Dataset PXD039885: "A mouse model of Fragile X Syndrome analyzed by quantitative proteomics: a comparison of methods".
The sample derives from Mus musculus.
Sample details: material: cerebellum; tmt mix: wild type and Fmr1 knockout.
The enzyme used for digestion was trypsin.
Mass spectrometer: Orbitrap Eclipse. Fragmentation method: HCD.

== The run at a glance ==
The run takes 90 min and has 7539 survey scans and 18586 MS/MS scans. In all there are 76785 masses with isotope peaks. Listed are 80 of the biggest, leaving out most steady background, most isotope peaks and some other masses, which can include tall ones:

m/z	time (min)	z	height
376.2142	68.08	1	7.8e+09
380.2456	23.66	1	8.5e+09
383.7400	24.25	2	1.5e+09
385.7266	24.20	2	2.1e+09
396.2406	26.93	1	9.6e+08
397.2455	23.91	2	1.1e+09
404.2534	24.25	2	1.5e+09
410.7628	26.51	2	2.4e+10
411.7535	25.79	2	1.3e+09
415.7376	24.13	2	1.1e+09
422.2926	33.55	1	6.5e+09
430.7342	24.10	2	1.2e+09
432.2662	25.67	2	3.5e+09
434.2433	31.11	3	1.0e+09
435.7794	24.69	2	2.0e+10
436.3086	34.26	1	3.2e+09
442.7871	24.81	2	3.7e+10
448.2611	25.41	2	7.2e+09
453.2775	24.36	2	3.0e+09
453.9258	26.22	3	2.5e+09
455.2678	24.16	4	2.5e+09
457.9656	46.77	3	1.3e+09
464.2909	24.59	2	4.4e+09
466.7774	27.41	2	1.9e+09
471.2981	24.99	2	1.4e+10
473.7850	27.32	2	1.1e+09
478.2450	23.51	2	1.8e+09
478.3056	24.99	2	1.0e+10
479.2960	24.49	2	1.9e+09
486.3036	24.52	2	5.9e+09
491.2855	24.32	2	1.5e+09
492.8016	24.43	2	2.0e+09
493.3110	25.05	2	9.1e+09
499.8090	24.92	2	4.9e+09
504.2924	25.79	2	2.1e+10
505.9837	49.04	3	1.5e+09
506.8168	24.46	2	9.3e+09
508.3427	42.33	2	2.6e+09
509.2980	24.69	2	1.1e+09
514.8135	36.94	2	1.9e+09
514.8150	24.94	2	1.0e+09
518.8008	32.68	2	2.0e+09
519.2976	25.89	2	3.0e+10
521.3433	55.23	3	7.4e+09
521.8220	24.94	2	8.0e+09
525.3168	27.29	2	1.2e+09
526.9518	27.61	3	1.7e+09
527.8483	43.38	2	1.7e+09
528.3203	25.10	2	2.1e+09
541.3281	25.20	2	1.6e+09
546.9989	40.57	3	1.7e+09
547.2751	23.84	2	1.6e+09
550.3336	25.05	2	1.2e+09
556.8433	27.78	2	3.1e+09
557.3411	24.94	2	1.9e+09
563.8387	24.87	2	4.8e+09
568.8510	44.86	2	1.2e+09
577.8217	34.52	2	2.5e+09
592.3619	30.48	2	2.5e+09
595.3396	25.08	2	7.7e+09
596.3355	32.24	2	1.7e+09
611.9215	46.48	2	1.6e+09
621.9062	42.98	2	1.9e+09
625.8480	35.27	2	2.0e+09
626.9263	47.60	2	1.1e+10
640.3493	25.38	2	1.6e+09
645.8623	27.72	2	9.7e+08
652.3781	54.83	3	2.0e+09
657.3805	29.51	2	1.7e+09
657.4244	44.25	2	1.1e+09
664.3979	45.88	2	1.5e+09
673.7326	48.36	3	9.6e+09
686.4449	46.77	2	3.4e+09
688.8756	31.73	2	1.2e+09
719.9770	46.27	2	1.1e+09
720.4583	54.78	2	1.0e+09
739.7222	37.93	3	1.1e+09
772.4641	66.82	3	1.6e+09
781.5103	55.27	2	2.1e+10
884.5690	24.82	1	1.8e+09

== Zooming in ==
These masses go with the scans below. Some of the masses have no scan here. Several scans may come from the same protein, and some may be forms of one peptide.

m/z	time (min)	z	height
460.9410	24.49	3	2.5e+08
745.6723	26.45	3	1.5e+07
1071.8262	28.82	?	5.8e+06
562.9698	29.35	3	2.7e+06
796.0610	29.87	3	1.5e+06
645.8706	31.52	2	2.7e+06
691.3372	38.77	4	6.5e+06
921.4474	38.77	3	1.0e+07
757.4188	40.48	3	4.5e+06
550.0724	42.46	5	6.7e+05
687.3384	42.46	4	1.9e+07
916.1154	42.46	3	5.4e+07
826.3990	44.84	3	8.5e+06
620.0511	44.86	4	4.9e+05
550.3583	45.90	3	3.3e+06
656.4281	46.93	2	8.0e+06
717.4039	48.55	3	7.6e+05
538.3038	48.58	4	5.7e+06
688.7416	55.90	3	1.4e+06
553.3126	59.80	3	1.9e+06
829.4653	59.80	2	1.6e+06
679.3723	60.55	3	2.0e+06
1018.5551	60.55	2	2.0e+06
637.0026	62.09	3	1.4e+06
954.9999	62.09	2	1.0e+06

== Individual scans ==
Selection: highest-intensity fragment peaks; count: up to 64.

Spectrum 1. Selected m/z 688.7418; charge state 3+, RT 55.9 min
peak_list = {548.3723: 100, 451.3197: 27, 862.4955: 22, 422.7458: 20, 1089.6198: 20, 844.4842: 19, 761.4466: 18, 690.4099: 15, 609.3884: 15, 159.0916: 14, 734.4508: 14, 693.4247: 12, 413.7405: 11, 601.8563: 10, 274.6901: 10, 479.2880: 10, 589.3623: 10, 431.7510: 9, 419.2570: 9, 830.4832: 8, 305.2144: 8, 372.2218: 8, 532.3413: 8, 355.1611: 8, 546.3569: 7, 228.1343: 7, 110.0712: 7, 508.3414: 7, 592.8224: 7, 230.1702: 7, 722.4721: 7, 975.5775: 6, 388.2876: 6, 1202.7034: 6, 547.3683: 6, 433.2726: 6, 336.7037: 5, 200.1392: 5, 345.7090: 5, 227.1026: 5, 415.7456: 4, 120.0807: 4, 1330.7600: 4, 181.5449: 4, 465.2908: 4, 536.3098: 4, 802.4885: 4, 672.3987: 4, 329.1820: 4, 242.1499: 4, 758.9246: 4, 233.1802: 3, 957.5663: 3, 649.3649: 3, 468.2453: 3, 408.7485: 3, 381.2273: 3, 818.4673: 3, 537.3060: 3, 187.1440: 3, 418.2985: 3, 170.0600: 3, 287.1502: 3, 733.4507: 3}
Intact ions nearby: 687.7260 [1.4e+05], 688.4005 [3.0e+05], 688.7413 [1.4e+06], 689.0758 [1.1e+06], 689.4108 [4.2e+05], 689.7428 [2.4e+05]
Top hit: (+304.21)-NLGTATLNIQWPK(+304.21)
Confidence: firm, 99%
Lower-ranked matches: n/a
Ions assigned: 159.0916 W immonium; 200.1392 int(LN-CO); 228.1343 int(LN); 242.1499 int(IQ); 274.6901 y_2^2; 305.2144 cleaved tag; 329.1820 int(TLN); 419.2570 b_1; 451.3197 y_1; 532.3413 b_2; 548.3723 y_2; 589.3623 b_3; 672.3987 b_4-H2O; 690.4099 b_4; 733.4507 a_5; 734.4508 y_3; 761.4466 b_5; 844.4842 b_6-H2O; 862.4955 b_6; 957.5663 b_7-H2O; 975.5775 b_7; 1089.6198 b_8; 1202.7034 b_9; 1330.7600 b_10

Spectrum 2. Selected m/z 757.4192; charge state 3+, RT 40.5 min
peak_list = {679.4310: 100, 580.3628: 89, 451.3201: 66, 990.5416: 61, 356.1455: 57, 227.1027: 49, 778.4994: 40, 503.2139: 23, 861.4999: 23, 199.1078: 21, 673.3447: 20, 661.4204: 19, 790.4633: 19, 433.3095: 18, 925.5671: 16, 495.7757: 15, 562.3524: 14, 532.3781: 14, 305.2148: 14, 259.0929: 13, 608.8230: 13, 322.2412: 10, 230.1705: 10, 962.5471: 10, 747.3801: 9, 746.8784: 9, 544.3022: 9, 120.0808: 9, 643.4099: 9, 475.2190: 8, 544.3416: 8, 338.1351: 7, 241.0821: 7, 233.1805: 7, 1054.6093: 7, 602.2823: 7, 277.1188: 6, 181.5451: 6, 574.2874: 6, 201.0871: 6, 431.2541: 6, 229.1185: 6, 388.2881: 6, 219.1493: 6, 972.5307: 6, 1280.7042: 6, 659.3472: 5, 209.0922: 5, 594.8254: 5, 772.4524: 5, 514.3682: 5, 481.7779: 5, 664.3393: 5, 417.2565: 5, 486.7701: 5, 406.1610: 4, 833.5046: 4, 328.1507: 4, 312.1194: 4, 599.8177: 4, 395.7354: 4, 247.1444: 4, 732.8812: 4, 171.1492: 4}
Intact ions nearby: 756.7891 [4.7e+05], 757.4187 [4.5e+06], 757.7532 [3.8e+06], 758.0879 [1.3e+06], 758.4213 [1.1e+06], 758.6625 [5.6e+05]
Top hit: K(+304.21)VEEAEPEEFVVEK(+304.21)
Confidence: tentative, 50%
Lower-ranked matches: (+304.21)-KVEEAEPEEFVVEK(+304.21) [tentative, 50%]
Ions assigned under the best match: 120.0808 F immonium; 199.1078 int(EP-CO); 201.0871 int(EA); 209.0922 int(EP-H2O); 219.1493 int(FV-CO); 227.1027 int(EP); 229.1185 int(VE); 241.0821 int(EE-H2O); 247.1444 int(FV); 259.0929 int(EE); 277.1188 int(EF); 305.2148 cleaved tag; 338.1351 int(EPE-H2O); 356.1455 int(EPE); 395.7354 b_4^2; 406.1610 int(EEF); 431.2541 b_5^2; 433.3095 y_1-H2O; 451.3201 y_1; 486.7701 b_6-H2O^2; 495.7757 b_6^2; 503.2139 int(PEEF); 514.3682 b_2-H2O; 532.3781 b_2; 544.3022 b_7^2; 562.3524 y_2-H2O; 580.3628 y_2; 599.8177 b_8-H2O^2; 602.2823 int(PEEFV); 608.8230 b_8^2; 643.4099 b_3-H2O; 661.4204 b_3; 664.3393 b_9-H2O^2; 673.3447 b_9^2; 679.4310 y_3; 746.8784 b_10^2; 747.3801 b_10^2+i; 772.4524 b_4-H2O; 778.4994 y_4; 790.4633 b_4; 833.5046 a_5; 861.4999 b_5; 925.5671 y_5; 962.5471 a_6; 972.5307 b_6-H2O; 990.5416 b_6; 1054.6093 y_6; 1280.7042 y_8

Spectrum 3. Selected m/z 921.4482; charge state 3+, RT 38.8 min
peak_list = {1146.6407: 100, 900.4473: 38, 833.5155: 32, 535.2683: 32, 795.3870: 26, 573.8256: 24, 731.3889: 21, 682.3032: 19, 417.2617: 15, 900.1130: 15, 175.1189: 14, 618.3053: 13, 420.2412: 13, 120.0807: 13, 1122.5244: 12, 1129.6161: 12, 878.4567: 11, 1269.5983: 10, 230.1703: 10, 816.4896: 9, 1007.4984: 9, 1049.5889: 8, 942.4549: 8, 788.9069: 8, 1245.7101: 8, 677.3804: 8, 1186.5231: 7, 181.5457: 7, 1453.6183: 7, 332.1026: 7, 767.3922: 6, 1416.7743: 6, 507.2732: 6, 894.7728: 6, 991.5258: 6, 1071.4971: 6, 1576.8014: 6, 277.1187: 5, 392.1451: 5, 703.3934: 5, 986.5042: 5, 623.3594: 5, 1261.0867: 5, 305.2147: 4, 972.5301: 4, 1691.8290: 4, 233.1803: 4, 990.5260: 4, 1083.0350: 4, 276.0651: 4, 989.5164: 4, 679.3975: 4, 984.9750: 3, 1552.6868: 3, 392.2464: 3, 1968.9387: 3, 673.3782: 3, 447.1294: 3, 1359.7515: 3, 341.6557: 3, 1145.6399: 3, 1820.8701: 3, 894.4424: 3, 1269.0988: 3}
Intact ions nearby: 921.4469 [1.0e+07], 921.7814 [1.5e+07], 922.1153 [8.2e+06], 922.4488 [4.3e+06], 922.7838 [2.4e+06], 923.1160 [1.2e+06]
Top hit: (+304.21)-DDM(+15.99)IFEDC(+57.02)GNVPSEPK(+304.21)ER
Confidence: firm, 99%
Lower-ranked matches: n/a
Ions assigned: 120.0807 F immonium; 175.1189 y_1; 276.0651 int(DC(+57.02)); 277.1187 int(FE); 305.2147 cleaved tag; 332.1026 int(C(+57.02)GN); 392.1451 int(FED); 392.2464 a_1; 417.2617 y_4^2; 420.2412 b_1; 447.1294 int(DC(+57.02)GN); 507.2732 a_2; 535.2683 b_2; 573.8256 y_7^2; 618.3053 b_3-CH4SO; 623.3594 y_8^2; 682.3032 b_3; 731.3889 b_4-CH4SO; 767.3922 a_4; 788.9069 y_11^2; 795.3870 b_4; 816.4896 y_4-NH3; 833.5155 y_4; 878.4567 b_5-CH4SO; 900.1130 prec-CH4SO^3; 900.4473 prec-CH4SO^3+i; 942.4549 b_5; 972.5301 int(PSEPK(+304.21)E); 1007.4984 b_6-CH4SO; 1049.5889 y_6; 1071.4971 b_6; 1122.5244 b_7-CH4SO; 1129.6161 y_7-NH3; 1146.6407 y_7; 1186.5231 b_7; 1245.7101 y_8; 1359.7515 y_9; 1416.7743 y_10; 1453.6183 b_10-CH4SO; 1552.6868 b_11-CH4SO; 1576.8014 y_11; 1691.8290 y_12; 1820.8701 y_13

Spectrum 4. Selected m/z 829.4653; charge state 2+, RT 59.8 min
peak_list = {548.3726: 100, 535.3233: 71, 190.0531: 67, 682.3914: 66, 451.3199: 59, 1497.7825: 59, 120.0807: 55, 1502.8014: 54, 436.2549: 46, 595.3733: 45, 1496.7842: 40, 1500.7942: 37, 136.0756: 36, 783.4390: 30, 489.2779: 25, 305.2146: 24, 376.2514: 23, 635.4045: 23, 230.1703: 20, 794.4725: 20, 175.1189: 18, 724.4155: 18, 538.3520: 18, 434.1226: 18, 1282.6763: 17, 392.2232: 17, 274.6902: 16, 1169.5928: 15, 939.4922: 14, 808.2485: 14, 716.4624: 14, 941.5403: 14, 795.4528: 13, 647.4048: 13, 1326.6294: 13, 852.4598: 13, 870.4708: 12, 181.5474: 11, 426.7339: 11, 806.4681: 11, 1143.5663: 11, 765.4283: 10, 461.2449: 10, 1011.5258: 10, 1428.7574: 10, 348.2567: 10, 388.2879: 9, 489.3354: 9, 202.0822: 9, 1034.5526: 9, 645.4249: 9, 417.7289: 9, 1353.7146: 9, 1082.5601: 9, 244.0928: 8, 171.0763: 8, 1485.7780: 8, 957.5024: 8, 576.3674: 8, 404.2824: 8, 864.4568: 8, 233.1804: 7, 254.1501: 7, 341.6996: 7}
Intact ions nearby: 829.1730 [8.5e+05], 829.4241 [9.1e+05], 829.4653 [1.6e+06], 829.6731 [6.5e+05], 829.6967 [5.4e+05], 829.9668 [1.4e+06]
Top hit: (+304.21)-ALSAFFVENSLR
Confidence: firm, 99%
Lower-ranked matches: n/a
Ions assigned: 120.0807 F immonium; 175.1189 y_1; 305.2146 cleaved tag; 348.2567 a_1; 376.2514 b_1; 489.2779 y_4; 489.3354 b_2; 548.3726 a_3; 576.3674 b_3; 647.4048 b_4; 794.4725 b_5; 864.4568 y_7; 941.5403 b_6; 1011.5258 y_8; 1082.5601 y_9; 1169.5928 y_10; 1282.6763 y_11

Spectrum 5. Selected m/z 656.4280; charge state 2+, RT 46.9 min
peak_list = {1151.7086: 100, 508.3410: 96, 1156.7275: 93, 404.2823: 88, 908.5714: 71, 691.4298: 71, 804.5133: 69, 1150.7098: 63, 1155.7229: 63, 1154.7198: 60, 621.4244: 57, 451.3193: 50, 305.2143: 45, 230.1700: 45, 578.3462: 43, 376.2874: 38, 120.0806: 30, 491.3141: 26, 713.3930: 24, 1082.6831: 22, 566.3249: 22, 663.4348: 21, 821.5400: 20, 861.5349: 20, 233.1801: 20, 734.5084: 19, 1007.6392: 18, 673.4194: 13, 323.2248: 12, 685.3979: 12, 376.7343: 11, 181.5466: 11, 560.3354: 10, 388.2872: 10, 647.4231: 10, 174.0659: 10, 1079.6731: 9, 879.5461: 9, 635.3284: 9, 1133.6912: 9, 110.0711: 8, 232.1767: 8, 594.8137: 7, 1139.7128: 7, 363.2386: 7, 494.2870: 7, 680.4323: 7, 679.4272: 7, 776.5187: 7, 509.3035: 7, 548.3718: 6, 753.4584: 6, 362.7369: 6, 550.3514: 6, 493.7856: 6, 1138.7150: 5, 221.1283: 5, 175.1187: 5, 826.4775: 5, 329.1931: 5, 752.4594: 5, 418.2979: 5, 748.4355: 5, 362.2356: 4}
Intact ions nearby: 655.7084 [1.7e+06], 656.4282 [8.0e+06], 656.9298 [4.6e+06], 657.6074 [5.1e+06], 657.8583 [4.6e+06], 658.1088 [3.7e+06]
Top hit: (+304.21)-VSSLLGK(+304.21)
Confidence: tentative, 50%
Lower-ranked matches: (+304.21)-VSSILGK(+304.21) [tentative, 50%]
Ions assigned under the best match: 305.2143 cleaved tag; 376.2874 a_1; 404.2823 b_1; 451.3193 y_1; 491.3141 b_2; 508.3410 y_2; 550.3514 a_3; 560.3354 b_3-H2O; 578.3462 b_3; 621.4244 y_3; 647.4231 prec-H2O^2; 663.4348 a_4; 673.4194 b_4-H2O; 691.4298 b_4; 734.5084 y_4; 776.5187 a_5; 804.5133 b_5; 821.5400 y_5; 861.5349 b_6; 908.5714 y_6

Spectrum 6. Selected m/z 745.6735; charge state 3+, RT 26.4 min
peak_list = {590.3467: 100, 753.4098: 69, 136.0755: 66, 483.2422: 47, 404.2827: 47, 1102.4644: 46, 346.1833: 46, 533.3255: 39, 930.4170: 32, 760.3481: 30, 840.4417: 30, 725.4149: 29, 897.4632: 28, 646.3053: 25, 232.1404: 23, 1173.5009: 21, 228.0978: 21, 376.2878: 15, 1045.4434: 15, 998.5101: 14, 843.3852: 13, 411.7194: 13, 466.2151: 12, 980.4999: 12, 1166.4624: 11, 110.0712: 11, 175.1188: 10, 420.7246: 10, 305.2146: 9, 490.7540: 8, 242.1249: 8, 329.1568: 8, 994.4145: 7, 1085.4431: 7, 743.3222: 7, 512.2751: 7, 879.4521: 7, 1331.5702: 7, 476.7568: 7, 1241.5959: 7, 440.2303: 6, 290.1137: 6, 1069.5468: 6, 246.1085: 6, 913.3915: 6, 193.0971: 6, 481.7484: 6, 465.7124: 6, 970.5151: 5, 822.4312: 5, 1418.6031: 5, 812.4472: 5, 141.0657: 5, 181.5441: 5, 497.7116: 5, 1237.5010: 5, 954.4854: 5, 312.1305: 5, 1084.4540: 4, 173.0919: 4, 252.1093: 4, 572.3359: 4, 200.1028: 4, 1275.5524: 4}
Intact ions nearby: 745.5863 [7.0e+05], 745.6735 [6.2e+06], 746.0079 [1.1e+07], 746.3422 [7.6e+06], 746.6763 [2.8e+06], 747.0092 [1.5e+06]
Top hit: (+304.21)-VEGYSGTAGDSM(+15.99)NYHNGR
Confidence: firm, 99%
Lower-ranked matches: n/a
Ions assigned: 110.0712 H immonium; 136.0755 Y immonium; 173.0919 int(TA); 175.1188 y_1; 228.0978 int(SGT-H2O); 232.1404 y_2; 242.1249 y_4^2; 246.1085 int(SGT); 252.1093 int(HN); 305.2146 cleaved tag; 329.1568 y_3-NH3; 346.1833 y_3; 376.2878 a_1; 404.2827 b_1; 465.7124 y_8-CH4SO^2; 466.2151 y_4-NH3; 483.2422 y_4; 497.7116 y_8^2; 533.3255 b_2; 572.3359 b_3-H2O; 590.3467 b_3; 646.3053 y_5; 725.4149 a_4; 743.3222 y_6-NH3; 753.4098 b_4; 760.3481 y_6; 812.4472 a_5; 822.4312 b_5-H2O; 840.4417 b_5; 843.3852 y_7-CH4SO; 879.4521 b_6-H2O; 897.4632 b_6; 930.4170 y_8-CH4SO; 970.5151 a_7; 980.4999 b_7-H2O; 994.4145 y_8; 998.5101 b_7; 1045.4434 y_9-CH4SO; 1069.5468 b_8; 1102.4644 y_10-CH4SO; 1166.4624 y_10; 1173.5009 y_11-CH4SO; 1237.5010 y_11; 1241.5959 b_10; 1331.5702 y_13-CH4SO; 1418.6031 y_14-CH4SO

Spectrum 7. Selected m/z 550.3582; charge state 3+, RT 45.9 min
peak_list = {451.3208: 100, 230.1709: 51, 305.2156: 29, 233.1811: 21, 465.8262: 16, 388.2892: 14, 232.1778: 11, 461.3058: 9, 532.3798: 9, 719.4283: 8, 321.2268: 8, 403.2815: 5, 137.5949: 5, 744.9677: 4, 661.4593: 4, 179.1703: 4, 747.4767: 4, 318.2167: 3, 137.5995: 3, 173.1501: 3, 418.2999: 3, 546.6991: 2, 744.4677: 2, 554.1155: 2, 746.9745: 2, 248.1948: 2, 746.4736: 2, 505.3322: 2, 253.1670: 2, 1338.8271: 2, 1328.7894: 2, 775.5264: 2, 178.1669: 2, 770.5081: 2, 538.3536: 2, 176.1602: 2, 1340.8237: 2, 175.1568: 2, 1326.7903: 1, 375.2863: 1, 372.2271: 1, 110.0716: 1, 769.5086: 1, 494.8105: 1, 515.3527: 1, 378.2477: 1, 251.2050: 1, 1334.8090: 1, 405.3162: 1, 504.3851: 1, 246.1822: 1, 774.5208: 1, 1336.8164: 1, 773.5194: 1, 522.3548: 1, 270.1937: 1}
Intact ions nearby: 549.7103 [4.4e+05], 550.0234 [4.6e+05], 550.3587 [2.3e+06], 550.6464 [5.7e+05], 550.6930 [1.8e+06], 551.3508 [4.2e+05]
Top hit: (+304.21)-LSVDLRPLK(+304.21)
Confidence: firm, 99%
Lower-ranked matches: n/a
Ions assigned: 305.2156 cleaved tag; 418.2999 b_1; 451.3208 y_1; 465.8262 y_5^2; 494.8105 b_6^2; 505.3322 b_2; 661.4593 y_3; 719.4283 b_4

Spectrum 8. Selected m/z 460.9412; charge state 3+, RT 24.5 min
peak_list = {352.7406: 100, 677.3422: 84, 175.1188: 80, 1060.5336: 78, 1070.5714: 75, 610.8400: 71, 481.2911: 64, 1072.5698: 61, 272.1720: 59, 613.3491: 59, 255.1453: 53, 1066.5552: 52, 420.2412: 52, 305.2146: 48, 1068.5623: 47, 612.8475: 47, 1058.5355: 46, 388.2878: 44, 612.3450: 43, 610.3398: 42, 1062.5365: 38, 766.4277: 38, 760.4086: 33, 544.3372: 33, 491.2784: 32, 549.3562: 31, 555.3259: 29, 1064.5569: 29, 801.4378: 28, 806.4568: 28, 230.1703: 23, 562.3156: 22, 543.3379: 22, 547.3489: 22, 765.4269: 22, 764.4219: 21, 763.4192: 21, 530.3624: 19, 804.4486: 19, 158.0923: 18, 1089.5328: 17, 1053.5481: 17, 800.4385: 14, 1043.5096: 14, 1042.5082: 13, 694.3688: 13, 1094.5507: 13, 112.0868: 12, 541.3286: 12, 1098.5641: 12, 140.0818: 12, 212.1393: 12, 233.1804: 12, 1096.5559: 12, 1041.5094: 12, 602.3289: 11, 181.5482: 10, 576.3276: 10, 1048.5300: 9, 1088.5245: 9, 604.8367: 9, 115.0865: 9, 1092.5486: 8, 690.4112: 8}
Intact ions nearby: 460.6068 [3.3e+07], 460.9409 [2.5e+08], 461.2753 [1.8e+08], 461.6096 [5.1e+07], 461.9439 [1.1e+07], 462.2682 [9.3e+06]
Top hit: (+304.21)-DAADK(+304.21)PR
Confidence: firm, 99%
Lower-ranked matches: n/a
Ions assigned: 112.0868 R-NH3 immonium; 158.0923 y_1-NH3; 175.1188 y_1; 255.1453 y_2-NH3; 272.1720 y_2; 305.2146 cleaved tag; 352.7406 y_3^2; 420.2412 b_1; 481.2911 y_6^2; 491.2784 b_2; 555.3259 b_5^2; 562.3156 b_3; 677.3422 b_4; 690.4112 int(AADK(+304.21))

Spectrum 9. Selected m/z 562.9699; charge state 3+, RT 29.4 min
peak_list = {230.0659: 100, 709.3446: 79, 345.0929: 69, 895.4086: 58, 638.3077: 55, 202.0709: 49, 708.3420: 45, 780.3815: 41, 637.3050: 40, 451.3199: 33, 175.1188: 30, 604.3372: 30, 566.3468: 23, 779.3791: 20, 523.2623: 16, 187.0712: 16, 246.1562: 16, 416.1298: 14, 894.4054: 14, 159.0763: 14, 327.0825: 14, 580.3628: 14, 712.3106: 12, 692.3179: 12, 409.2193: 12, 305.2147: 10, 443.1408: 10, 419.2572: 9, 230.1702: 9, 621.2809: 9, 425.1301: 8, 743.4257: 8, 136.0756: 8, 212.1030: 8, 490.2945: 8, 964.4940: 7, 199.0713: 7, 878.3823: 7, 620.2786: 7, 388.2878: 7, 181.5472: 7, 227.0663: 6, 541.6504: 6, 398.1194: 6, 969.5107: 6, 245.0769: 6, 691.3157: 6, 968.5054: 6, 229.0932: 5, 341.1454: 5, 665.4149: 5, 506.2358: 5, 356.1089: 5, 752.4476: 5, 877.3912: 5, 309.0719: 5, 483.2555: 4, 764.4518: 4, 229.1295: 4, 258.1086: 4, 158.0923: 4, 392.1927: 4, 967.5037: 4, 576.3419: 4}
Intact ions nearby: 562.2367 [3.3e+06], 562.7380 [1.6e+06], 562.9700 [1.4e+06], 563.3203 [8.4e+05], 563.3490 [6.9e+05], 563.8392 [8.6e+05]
Top hit: (+304.21)-NANPNEYEK(+304.21)
Confidence: good, 90%
Lower-ranked matches: n/a
Ions assigned: 136.0756 Y immonium; 305.2147 cleaved tag; 419.2572 b_1; 451.3199 y_1; 490.2945 b_2; 576.3419 a_3; 580.3628 y_2; 604.3372 b_3; 743.4257 y_3; 968.5054 y_5-H2O; 969.5107 y_5-H2O+i

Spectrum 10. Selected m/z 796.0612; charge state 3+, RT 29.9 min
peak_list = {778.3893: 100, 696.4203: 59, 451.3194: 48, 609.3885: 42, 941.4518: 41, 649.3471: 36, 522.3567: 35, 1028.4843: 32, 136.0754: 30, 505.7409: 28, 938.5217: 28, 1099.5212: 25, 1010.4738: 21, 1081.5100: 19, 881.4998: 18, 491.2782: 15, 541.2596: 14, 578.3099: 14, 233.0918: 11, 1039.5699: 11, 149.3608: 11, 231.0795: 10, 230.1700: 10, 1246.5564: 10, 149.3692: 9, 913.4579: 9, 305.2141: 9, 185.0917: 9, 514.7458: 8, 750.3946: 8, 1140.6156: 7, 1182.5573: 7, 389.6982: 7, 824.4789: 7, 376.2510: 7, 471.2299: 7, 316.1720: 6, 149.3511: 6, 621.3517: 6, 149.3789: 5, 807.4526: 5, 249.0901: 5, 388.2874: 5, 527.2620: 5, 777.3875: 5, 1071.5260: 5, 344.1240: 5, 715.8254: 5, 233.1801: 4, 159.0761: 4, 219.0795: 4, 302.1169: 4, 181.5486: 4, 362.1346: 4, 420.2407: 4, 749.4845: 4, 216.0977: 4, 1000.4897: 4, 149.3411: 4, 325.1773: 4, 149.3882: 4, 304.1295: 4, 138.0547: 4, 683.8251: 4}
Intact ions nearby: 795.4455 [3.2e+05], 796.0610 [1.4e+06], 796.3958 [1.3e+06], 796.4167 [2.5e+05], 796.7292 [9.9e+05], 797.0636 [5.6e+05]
Top hit: (+304.21)-ADSAEYSAM(+15.99)TTGGQSSAK(+304.21)
Confidence: firm, 99%
Lower-ranked matches: n/a
Ions assigned: 136.0754 Y immonium; 159.0761 int(SA); 216.0977 int(QS); 219.0795 int(AM(+15.99)); 231.0795 int(M(+15.99)T-H2O); 249.0901 int(M(+15.99)T); 305.2141 cleaved tag; 376.2510 b_1; 451.3194 y_1; 491.2782 b_2; 522.3567 y_2; 578.3099 b_3; 609.3885 y_3; 621.3517 a_4; 649.3471 b_4; 696.4203 y_4; 750.3946 a_5; 778.3893 b_5; 807.4526 y_5-NH3; 824.4789 y_5; 881.4998 y_6; 913.4579 a_6; 938.5217 y_7; 941.4518 b_6; 1000.4897 a_7; 1010.4738 b_7-H2O; 1028.4843 b_7; 1039.5699 y_8; 1071.5260 a_8; 1081.5100 b_8-H2O; 1099.5212 b_8; 1140.6156 y_9; 1182.5573 b_9-CH4SO; 1246.5564 b_9

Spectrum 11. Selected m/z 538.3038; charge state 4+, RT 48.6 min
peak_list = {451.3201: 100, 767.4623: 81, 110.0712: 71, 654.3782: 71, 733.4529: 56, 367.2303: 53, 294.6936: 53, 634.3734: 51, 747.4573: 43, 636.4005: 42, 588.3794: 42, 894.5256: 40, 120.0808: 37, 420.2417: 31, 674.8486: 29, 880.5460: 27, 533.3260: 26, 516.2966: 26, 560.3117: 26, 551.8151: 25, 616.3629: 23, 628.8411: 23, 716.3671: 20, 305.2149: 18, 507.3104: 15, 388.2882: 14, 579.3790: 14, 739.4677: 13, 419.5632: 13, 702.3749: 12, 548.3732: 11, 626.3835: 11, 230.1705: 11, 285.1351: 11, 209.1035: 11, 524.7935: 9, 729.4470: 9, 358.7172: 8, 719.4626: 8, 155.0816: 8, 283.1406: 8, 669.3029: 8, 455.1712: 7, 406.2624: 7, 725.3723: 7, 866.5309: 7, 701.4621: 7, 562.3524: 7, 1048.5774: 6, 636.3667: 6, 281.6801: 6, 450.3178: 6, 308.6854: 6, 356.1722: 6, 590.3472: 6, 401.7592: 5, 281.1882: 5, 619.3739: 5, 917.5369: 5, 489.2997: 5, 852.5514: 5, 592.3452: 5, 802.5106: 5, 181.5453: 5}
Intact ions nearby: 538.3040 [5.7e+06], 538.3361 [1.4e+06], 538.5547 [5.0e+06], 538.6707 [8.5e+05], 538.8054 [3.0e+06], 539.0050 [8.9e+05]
Top hit: (+304.21)-DITLFHAMDTLHK(+304.21)
Confidence: firm, 99%
Lower-ranked matches: n/a
Ions assigned: 110.0712 H immonium; 120.0808 F immonium; 209.1035 int(HA); 285.1351 int(FH); 294.6936 y_2^2; 305.2149 cleaved tag; 356.1722 int(FHA); 401.7592 y_4^2; 419.5632 y_8^3; 420.2417 b_1; 451.3201 y_1; 455.1712 int(HAMD); 516.2966 b_6^2; 524.7935 y_6^2; 533.3260 b_2; 551.8151 b_7^2; 560.3117 y_7^2; 588.3794 y_2; 616.3629 b_3-H2O; 628.8411 y_8^2; 634.3734 b_3; 674.8486 b_9^2; 701.4621 y_3; 702.3749 y_9^2; 716.3671 b_10-H2O^2; 719.4626 a_4; 725.3723 b_10^2; 729.4470 b_4-H2O; 747.4573 b_4; 802.5106 y_4; 866.5309 a_5; 894.5256 b_5; 917.5369 y_5; 1048.5774 y_6

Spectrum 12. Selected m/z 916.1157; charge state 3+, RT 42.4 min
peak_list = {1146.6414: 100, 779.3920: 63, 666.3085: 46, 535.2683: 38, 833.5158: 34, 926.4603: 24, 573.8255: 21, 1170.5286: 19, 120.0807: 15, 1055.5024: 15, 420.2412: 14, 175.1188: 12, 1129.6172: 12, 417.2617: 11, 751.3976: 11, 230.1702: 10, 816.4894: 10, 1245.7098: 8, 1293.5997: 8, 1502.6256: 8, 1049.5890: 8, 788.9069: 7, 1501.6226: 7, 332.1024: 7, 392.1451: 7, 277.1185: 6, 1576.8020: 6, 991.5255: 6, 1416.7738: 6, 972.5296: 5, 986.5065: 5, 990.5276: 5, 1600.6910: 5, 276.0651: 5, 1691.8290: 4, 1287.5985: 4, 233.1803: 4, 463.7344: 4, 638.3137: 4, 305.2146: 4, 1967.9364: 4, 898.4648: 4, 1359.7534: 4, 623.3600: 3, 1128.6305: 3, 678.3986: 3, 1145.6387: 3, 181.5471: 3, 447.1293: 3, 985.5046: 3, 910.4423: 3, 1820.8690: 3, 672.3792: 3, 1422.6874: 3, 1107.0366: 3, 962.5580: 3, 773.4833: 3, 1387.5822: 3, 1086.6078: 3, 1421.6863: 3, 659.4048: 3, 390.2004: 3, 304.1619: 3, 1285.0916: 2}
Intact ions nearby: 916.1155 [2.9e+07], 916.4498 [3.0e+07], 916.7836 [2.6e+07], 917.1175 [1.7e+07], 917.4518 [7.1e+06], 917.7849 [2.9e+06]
Relative to scan 3, this peptide measures about 16.00 Da lighter. The peaks in common include that scan's y_8, y_8^2, y_9, y_10, y_11, y_11^2, y_12 and y_13. Shifted by that mass: scan 3's b_3 to 666.3085, b_4 to 779.3920, b_5 to 926.4603, b_6 to 1055.5024, b_7 to 1170.5286.
Top hit: (+304.21)-DDMIFEDC(+57.02)GNVPSEPK(+304.21)ER
Confidence: firm, 99%
Lower-ranked matches: n/a
Ions assigned: 120.0807 F immonium; 175.1188 y_1; 276.0651 int(DC(+57.02)); 277.1185 int(FE); 304.1619 y_2; 305.2146 cleaved tag; 332.1024 int(C(+57.02)GN); 390.2004 int(IFE); 392.1451 int(FED); 417.2617 y_4^2; 420.2412 b_1; 447.1293 int(DC(+57.02)GN); 535.2683 b_2; 573.8255 y_7^2; 623.3600 y_8^2; 638.3137 a_3; 659.4048 int(EPK(+304.21)); 666.3085 b_3; 751.3976 a_4; 779.3920 b_4; 788.9069 y_11^2; 816.4894 y_4-NH3; 833.5158 y_4; 898.4648 a_5; 910.4423 prec-NH3^3; 926.4603 b_5; 962.5580 y_5; 972.5296 int(PSEPK(+304.21)E); 1049.5890 y_6; 1055.5024 b_6; 1128.6305 y_7-H2O; 1129.6172 y_7-NH3; 1146.6414 y_7; 1170.5286 b_7; 1245.7098 y_8; 1359.7534 y_9; 1387.5822 b_9; 1416.7738 y_10; 1501.6226 b_10; 1502.6256 b_10+i; 1576.8020 y_11; 1600.6910 b_11; 1691.8290 y_12; 1820.8690 y_13; 1967.9364 y_14

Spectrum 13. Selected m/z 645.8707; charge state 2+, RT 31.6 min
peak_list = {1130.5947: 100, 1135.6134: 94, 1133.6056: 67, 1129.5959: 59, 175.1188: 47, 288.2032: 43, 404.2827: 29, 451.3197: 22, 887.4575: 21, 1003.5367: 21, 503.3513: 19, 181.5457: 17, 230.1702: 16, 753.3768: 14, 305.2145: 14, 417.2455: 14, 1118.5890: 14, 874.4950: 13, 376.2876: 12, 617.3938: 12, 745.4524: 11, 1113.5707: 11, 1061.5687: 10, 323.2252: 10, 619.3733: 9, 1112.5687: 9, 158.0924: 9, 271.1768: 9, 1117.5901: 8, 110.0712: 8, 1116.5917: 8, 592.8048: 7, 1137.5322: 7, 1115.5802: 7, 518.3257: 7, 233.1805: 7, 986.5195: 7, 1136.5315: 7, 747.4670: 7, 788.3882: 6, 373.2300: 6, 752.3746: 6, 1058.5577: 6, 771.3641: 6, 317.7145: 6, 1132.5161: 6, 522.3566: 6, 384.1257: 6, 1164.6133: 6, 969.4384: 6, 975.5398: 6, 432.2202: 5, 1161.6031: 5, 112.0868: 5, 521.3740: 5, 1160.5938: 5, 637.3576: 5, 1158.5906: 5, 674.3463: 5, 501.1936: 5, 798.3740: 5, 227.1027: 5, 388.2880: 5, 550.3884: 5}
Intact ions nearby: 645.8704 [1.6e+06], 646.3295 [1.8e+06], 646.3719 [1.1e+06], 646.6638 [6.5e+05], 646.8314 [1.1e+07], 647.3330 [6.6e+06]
Top hit: (+304.21)-VVNQEELR
Confidence: firm, 99%
Lower-ranked matches: n/a
Ions assigned: 112.0868 R-NH3 immonium; 158.0924 y_1-NH3; 175.1188 y_1; 271.1768 y_2-NH3; 288.2032 y_2; 305.2145 cleaved tag; 376.2876 a_1; 404.2827 b_1; 417.2455 y_3; 501.1936 int(NQEE); 503.3513 b_2; 617.3938 b_3; 637.3576 prec-NH3^2; 674.3463 y_5; 745.4524 b_4; 771.3641 y_6-NH3; 788.3882 y_6; 874.4950 b_5; 887.4575 y_7; 975.5398 a_6; 986.5195 b_6-NH3; 1003.5367 b_6

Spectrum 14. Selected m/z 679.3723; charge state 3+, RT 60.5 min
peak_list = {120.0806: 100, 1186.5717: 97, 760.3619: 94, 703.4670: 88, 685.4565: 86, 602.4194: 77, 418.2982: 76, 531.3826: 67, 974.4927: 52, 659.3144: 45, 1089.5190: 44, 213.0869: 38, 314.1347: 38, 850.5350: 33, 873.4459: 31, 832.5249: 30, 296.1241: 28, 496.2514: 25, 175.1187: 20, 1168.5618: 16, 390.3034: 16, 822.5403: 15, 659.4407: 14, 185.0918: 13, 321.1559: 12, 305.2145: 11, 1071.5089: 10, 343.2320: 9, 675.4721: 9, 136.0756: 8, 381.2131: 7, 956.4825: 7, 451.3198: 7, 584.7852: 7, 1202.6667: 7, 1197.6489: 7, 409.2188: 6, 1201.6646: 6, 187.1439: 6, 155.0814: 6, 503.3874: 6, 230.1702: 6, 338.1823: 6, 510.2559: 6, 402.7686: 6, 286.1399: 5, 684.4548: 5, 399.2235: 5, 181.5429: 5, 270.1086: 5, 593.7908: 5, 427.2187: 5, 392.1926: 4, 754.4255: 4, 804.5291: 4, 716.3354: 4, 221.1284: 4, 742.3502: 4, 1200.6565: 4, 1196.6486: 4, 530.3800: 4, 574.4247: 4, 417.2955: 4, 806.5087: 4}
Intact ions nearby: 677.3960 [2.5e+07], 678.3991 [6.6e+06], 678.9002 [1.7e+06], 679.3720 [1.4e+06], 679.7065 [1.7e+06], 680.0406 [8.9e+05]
Top hit: (+304.21)-LIATFPDTLTYSAYR
Confidence: firm, 99%
Lower-ranked matches: n/a
Ions assigned: 120.0806 F immonium; 136.0756 Y immonium; 175.1187 y_1; 185.0918 int(PD-CO); 213.0869 int(PD); 296.1241 int(PDT-H2O); 305.2145 cleaved tag; 314.1347 int(PDT); 321.1559 y_2-NH3; 338.1823 y_2; 390.3034 a_1; 392.1926 y_3-NH3; 409.2188 y_3; 418.2982 b_1; 427.2187 int(PDTL); 496.2514 y_4; 503.3874 a_2; 531.3826 b_2; 574.4247 a_3; 584.7852 y_10-H2O^2; 593.7908 y_10^2; 602.4194 b_3; 659.3144 y_5; 675.4721 a_4; 685.4565 b_4-H2O; 703.4670 b_4; 742.3502 y_6-H2O; 760.3619 y_6; 822.5403 a_5; 832.5249 b_5-H2O; 850.5350 b_5; 873.4459 y_7; 956.4825 y_8-H2O; 974.4927 y_8; 1071.5089 y_9-H2O; 1089.5190 y_9; 1168.5618 y_10-H2O; 1186.5717 y_10

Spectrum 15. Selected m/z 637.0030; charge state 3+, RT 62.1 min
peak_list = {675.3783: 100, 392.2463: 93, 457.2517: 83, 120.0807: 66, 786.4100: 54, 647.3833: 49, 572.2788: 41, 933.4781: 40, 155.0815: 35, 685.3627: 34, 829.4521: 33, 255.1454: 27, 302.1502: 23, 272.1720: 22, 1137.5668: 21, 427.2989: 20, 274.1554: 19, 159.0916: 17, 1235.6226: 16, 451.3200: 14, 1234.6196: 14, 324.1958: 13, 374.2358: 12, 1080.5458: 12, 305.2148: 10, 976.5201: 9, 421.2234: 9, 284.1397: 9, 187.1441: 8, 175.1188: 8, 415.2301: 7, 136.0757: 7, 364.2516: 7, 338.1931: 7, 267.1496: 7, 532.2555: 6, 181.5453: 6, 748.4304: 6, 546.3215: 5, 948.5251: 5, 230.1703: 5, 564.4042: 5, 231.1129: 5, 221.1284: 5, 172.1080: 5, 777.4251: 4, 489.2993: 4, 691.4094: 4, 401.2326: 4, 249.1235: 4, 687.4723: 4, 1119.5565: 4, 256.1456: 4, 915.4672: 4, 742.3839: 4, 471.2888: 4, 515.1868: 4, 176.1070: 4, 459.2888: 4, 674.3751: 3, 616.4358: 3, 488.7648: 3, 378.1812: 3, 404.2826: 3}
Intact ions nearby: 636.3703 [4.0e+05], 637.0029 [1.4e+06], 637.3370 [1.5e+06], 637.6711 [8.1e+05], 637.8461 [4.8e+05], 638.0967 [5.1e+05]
Top hit: (+304.21)-SPWPGFFTLDGQPR
Confidence: firm, 99%
Lower-ranked matches: n/a
Ions assigned: 120.0807 F immonium; 155.0815 int(PG); 159.0916 W immonium; 175.1188 y_1; 221.1284 int(FT-CO); 231.1129 int(FT-H2O); 249.1235 int(FT); 255.1454 y_2-NH3; 256.1456 int(PW-CO); 272.1720 y_2; 284.1397 int(PW); 302.1502 int(PGF); 305.2148 cleaved tag; 364.2516 a_1; 392.2463 b_1; 457.2517 y_4; 471.2888 b_2-H2O; 489.2993 b_2; 572.2788 y_5; 647.3833 a_3; 675.3783 b_3; 685.3627 y_6; 786.4100 y_7; 829.4521 b_5; 915.4672 y_8-H2O; 933.4781 y_8; 948.5251 a_6; 976.5201 b_6; 1080.5458 y_9; 1119.5565 y_10-H2O; 1137.5668 y_10; 1234.6196 y_11; 1235.6226 y_11+i

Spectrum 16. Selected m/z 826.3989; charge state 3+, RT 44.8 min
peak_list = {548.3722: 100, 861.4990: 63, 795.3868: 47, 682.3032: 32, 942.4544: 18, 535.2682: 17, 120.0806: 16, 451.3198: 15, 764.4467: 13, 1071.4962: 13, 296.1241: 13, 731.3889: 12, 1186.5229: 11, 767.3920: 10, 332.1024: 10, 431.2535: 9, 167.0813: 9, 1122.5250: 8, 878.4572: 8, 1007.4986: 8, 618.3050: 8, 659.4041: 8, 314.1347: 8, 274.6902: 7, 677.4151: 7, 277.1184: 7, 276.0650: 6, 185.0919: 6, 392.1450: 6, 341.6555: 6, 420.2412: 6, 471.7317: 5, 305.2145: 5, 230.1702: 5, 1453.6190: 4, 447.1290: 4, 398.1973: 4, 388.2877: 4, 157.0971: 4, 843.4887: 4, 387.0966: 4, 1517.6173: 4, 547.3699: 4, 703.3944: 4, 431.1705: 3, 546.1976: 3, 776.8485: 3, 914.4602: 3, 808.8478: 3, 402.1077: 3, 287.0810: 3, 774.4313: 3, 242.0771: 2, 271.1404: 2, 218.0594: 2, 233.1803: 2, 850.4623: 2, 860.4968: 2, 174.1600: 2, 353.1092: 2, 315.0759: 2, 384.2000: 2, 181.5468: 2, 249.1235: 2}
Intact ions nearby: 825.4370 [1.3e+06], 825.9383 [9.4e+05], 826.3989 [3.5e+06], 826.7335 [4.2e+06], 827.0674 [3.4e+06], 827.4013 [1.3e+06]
Relative to scan 3, the neutral mass is about 285.15 Da lighter. Recurring here: that scan's b_1, b_2, b_3, b_4, b_5, b_6 and b_7. Shifted by that mass, divided by the ion's charge: scan 3's y_4 to 548.3722 (y_2 here), y_4^2 to 274.6902 (y_2^2 here), y_6 to 764.4467 (y_4 here), y_7 to 861.4990 (y_5 here), y_7^2 to 431.2535 (y_5^2 here).
Top hit: (+304.21)-DDM(+15.99)IFEDC(+57.02)GNVPSEPK(+304.21)
Confidence: firm, 99%
Lower-ranked matches: n/a
Ions assigned: 120.0806 F immonium; 157.0971 int(PS-CO); 167.0813 int(PS-H2O); 185.0919 int(PS); 218.0594 int(C(+57.02)G); 249.1235 int(FE-CO); 271.1404 int(GNV); 274.6902 y_2^2; 276.0650 int(DC(+57.02)); 277.1184 int(FE); 296.1241 int(PSE-H2O); 305.2145 cleaved tag; 314.1347 int(PSE); 332.1024 int(C(+57.02)GN); 392.1450 int(FED); 420.2412 b_1; 431.1705 int(C(+57.02)GNV); 431.2535 y_5^2; 447.1290 int(DC(+57.02)GN); 451.3198 y_1; 535.2682 b_2; 548.3722 y_2; 618.3050 b_3-CH4SO; 659.4041 y_3-H2O; 677.4151 y_3; 682.3032 b_3; 731.3889 b_4-CH4SO; 764.4467 y_4; 767.3920 a_4; 795.3868 b_4; 843.4887 y_5-H2O; 861.4990 y_5; 878.4572 b_5-CH4SO; 914.4602 a_5; 942.4544 b_5; 1007.4986 b_6-CH4SO; 1071.4962 b_6; 1122.5250 b_7-CH4SO; 1186.5229 b_7; 1453.6190 b_10-CH4SO; 1517.6173 b_10

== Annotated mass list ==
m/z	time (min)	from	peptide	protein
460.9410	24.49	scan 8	(+304.21)-DAADK(+304.21)PR	Cbx3
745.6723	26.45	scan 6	(+304.21)-VEGYSGTAGDSM(+15.99)NYHNGR	Tnc
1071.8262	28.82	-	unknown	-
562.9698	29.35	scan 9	(+304.21)-NANPNEYEK(+304.21)	Mybpc1
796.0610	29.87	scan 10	(+304.21)-ADSAEYSAM(+15.99)TTGGQSSAK(+304.21)	Mybpc1
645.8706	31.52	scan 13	(+304.21)-VVNQEELR	Znf830
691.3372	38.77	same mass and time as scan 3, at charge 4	(+304.21)-DDM(+15.99)IFEDC(+57.02)GNVPSEPK(+304.21)ER	Atp1b1
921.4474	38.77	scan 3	(+304.21)-DDM(+15.99)IFEDC(+57.02)GNVPSEPK(+304.21)ER	Atp1b1
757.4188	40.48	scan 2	K(+304.21)VEEAEPEEFVVEK(+304.21) (site uncertain)	Cbx3
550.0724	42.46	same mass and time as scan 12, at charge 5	(+304.21)-DDMIFEDC(+57.02)GNVPSEPK(+304.21)ER	Atp1b1
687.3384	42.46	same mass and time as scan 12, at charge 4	(+304.21)-DDMIFEDC(+57.02)GNVPSEPK(+304.21)ER	Atp1b1
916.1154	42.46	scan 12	(+304.21)-DDMIFEDC(+57.02)GNVPSEPK(+304.21)ER	Atp1b1
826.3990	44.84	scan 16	(+304.21)-DDM(+15.99)IFEDC(+57.02)GNVPSEPK(+304.21)	Atp1b1
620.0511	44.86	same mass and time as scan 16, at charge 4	(+304.21)-DDM(+15.99)IFEDC(+57.02)GNVPSEPK(+304.21)	Atp1b1
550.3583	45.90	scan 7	(+304.21)-LSVDLRPLK(+304.21)	Mybpc1
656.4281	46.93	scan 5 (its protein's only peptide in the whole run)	(+304.21)-VSSLLGK(+304.21) (I or L uncertain)	Slc12a4 (rests on one peptide)
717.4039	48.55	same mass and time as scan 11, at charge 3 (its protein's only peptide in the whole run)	(+304.21)-DITLFHAMDTLHK(+304.21)	Mta1 (rests on one peptide)
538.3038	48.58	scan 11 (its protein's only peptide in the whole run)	(+304.21)-DITLFHAMDTLHK(+304.21)	Mta1 (rests on one peptide)
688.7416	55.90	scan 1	(+304.21)-NLGTATLNIQWPK(+304.21)	Itga6
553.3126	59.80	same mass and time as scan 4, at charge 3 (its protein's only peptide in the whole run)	(+304.21)-ALSAFFVENSLR	Cog6 (rests on one peptide)
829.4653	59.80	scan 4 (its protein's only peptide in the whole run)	(+304.21)-ALSAFFVENSLR	Cog6 (rests on one peptide)
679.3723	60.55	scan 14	(+304.21)-LIATFPDTLTYSAYR	Itga6
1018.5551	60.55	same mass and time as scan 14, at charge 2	(+304.21)-LIATFPDTLTYSAYR	Itga6
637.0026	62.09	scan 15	(+304.21)-SPWPGFFTLDGQPR	Ogdh
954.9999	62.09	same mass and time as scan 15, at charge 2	(+304.21)-SPWPGFFTLDGQPR	Ogdh

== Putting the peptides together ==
- Scans 1 and 14: 2 peptides of Integrin alpha-6 (Itga6, Q61739). These scans cover residues 700-714 and 845-857 of its 1091 residues.
- Scans 2 and 8: 2 peptides of Chromobox protein homolog 3 (Cbx3, P23198). These scans cover residues 21-34 and 109-115 of its 183 residues.
- Scans 3, 12 and 16: 2 peptides of Sodium/potassium-transporting ATPase subunit beta-1 (Atp1b1, P14094). These scans cover residues 119-136 of its 304 residues.
- Scans 7, 9 and 10: 3 peptides of Myosin-binding protein C, slow-type (Mybpc1, A0A571BEN1). These scans cover residues 203-211 and 395-421 of its 1139 residues.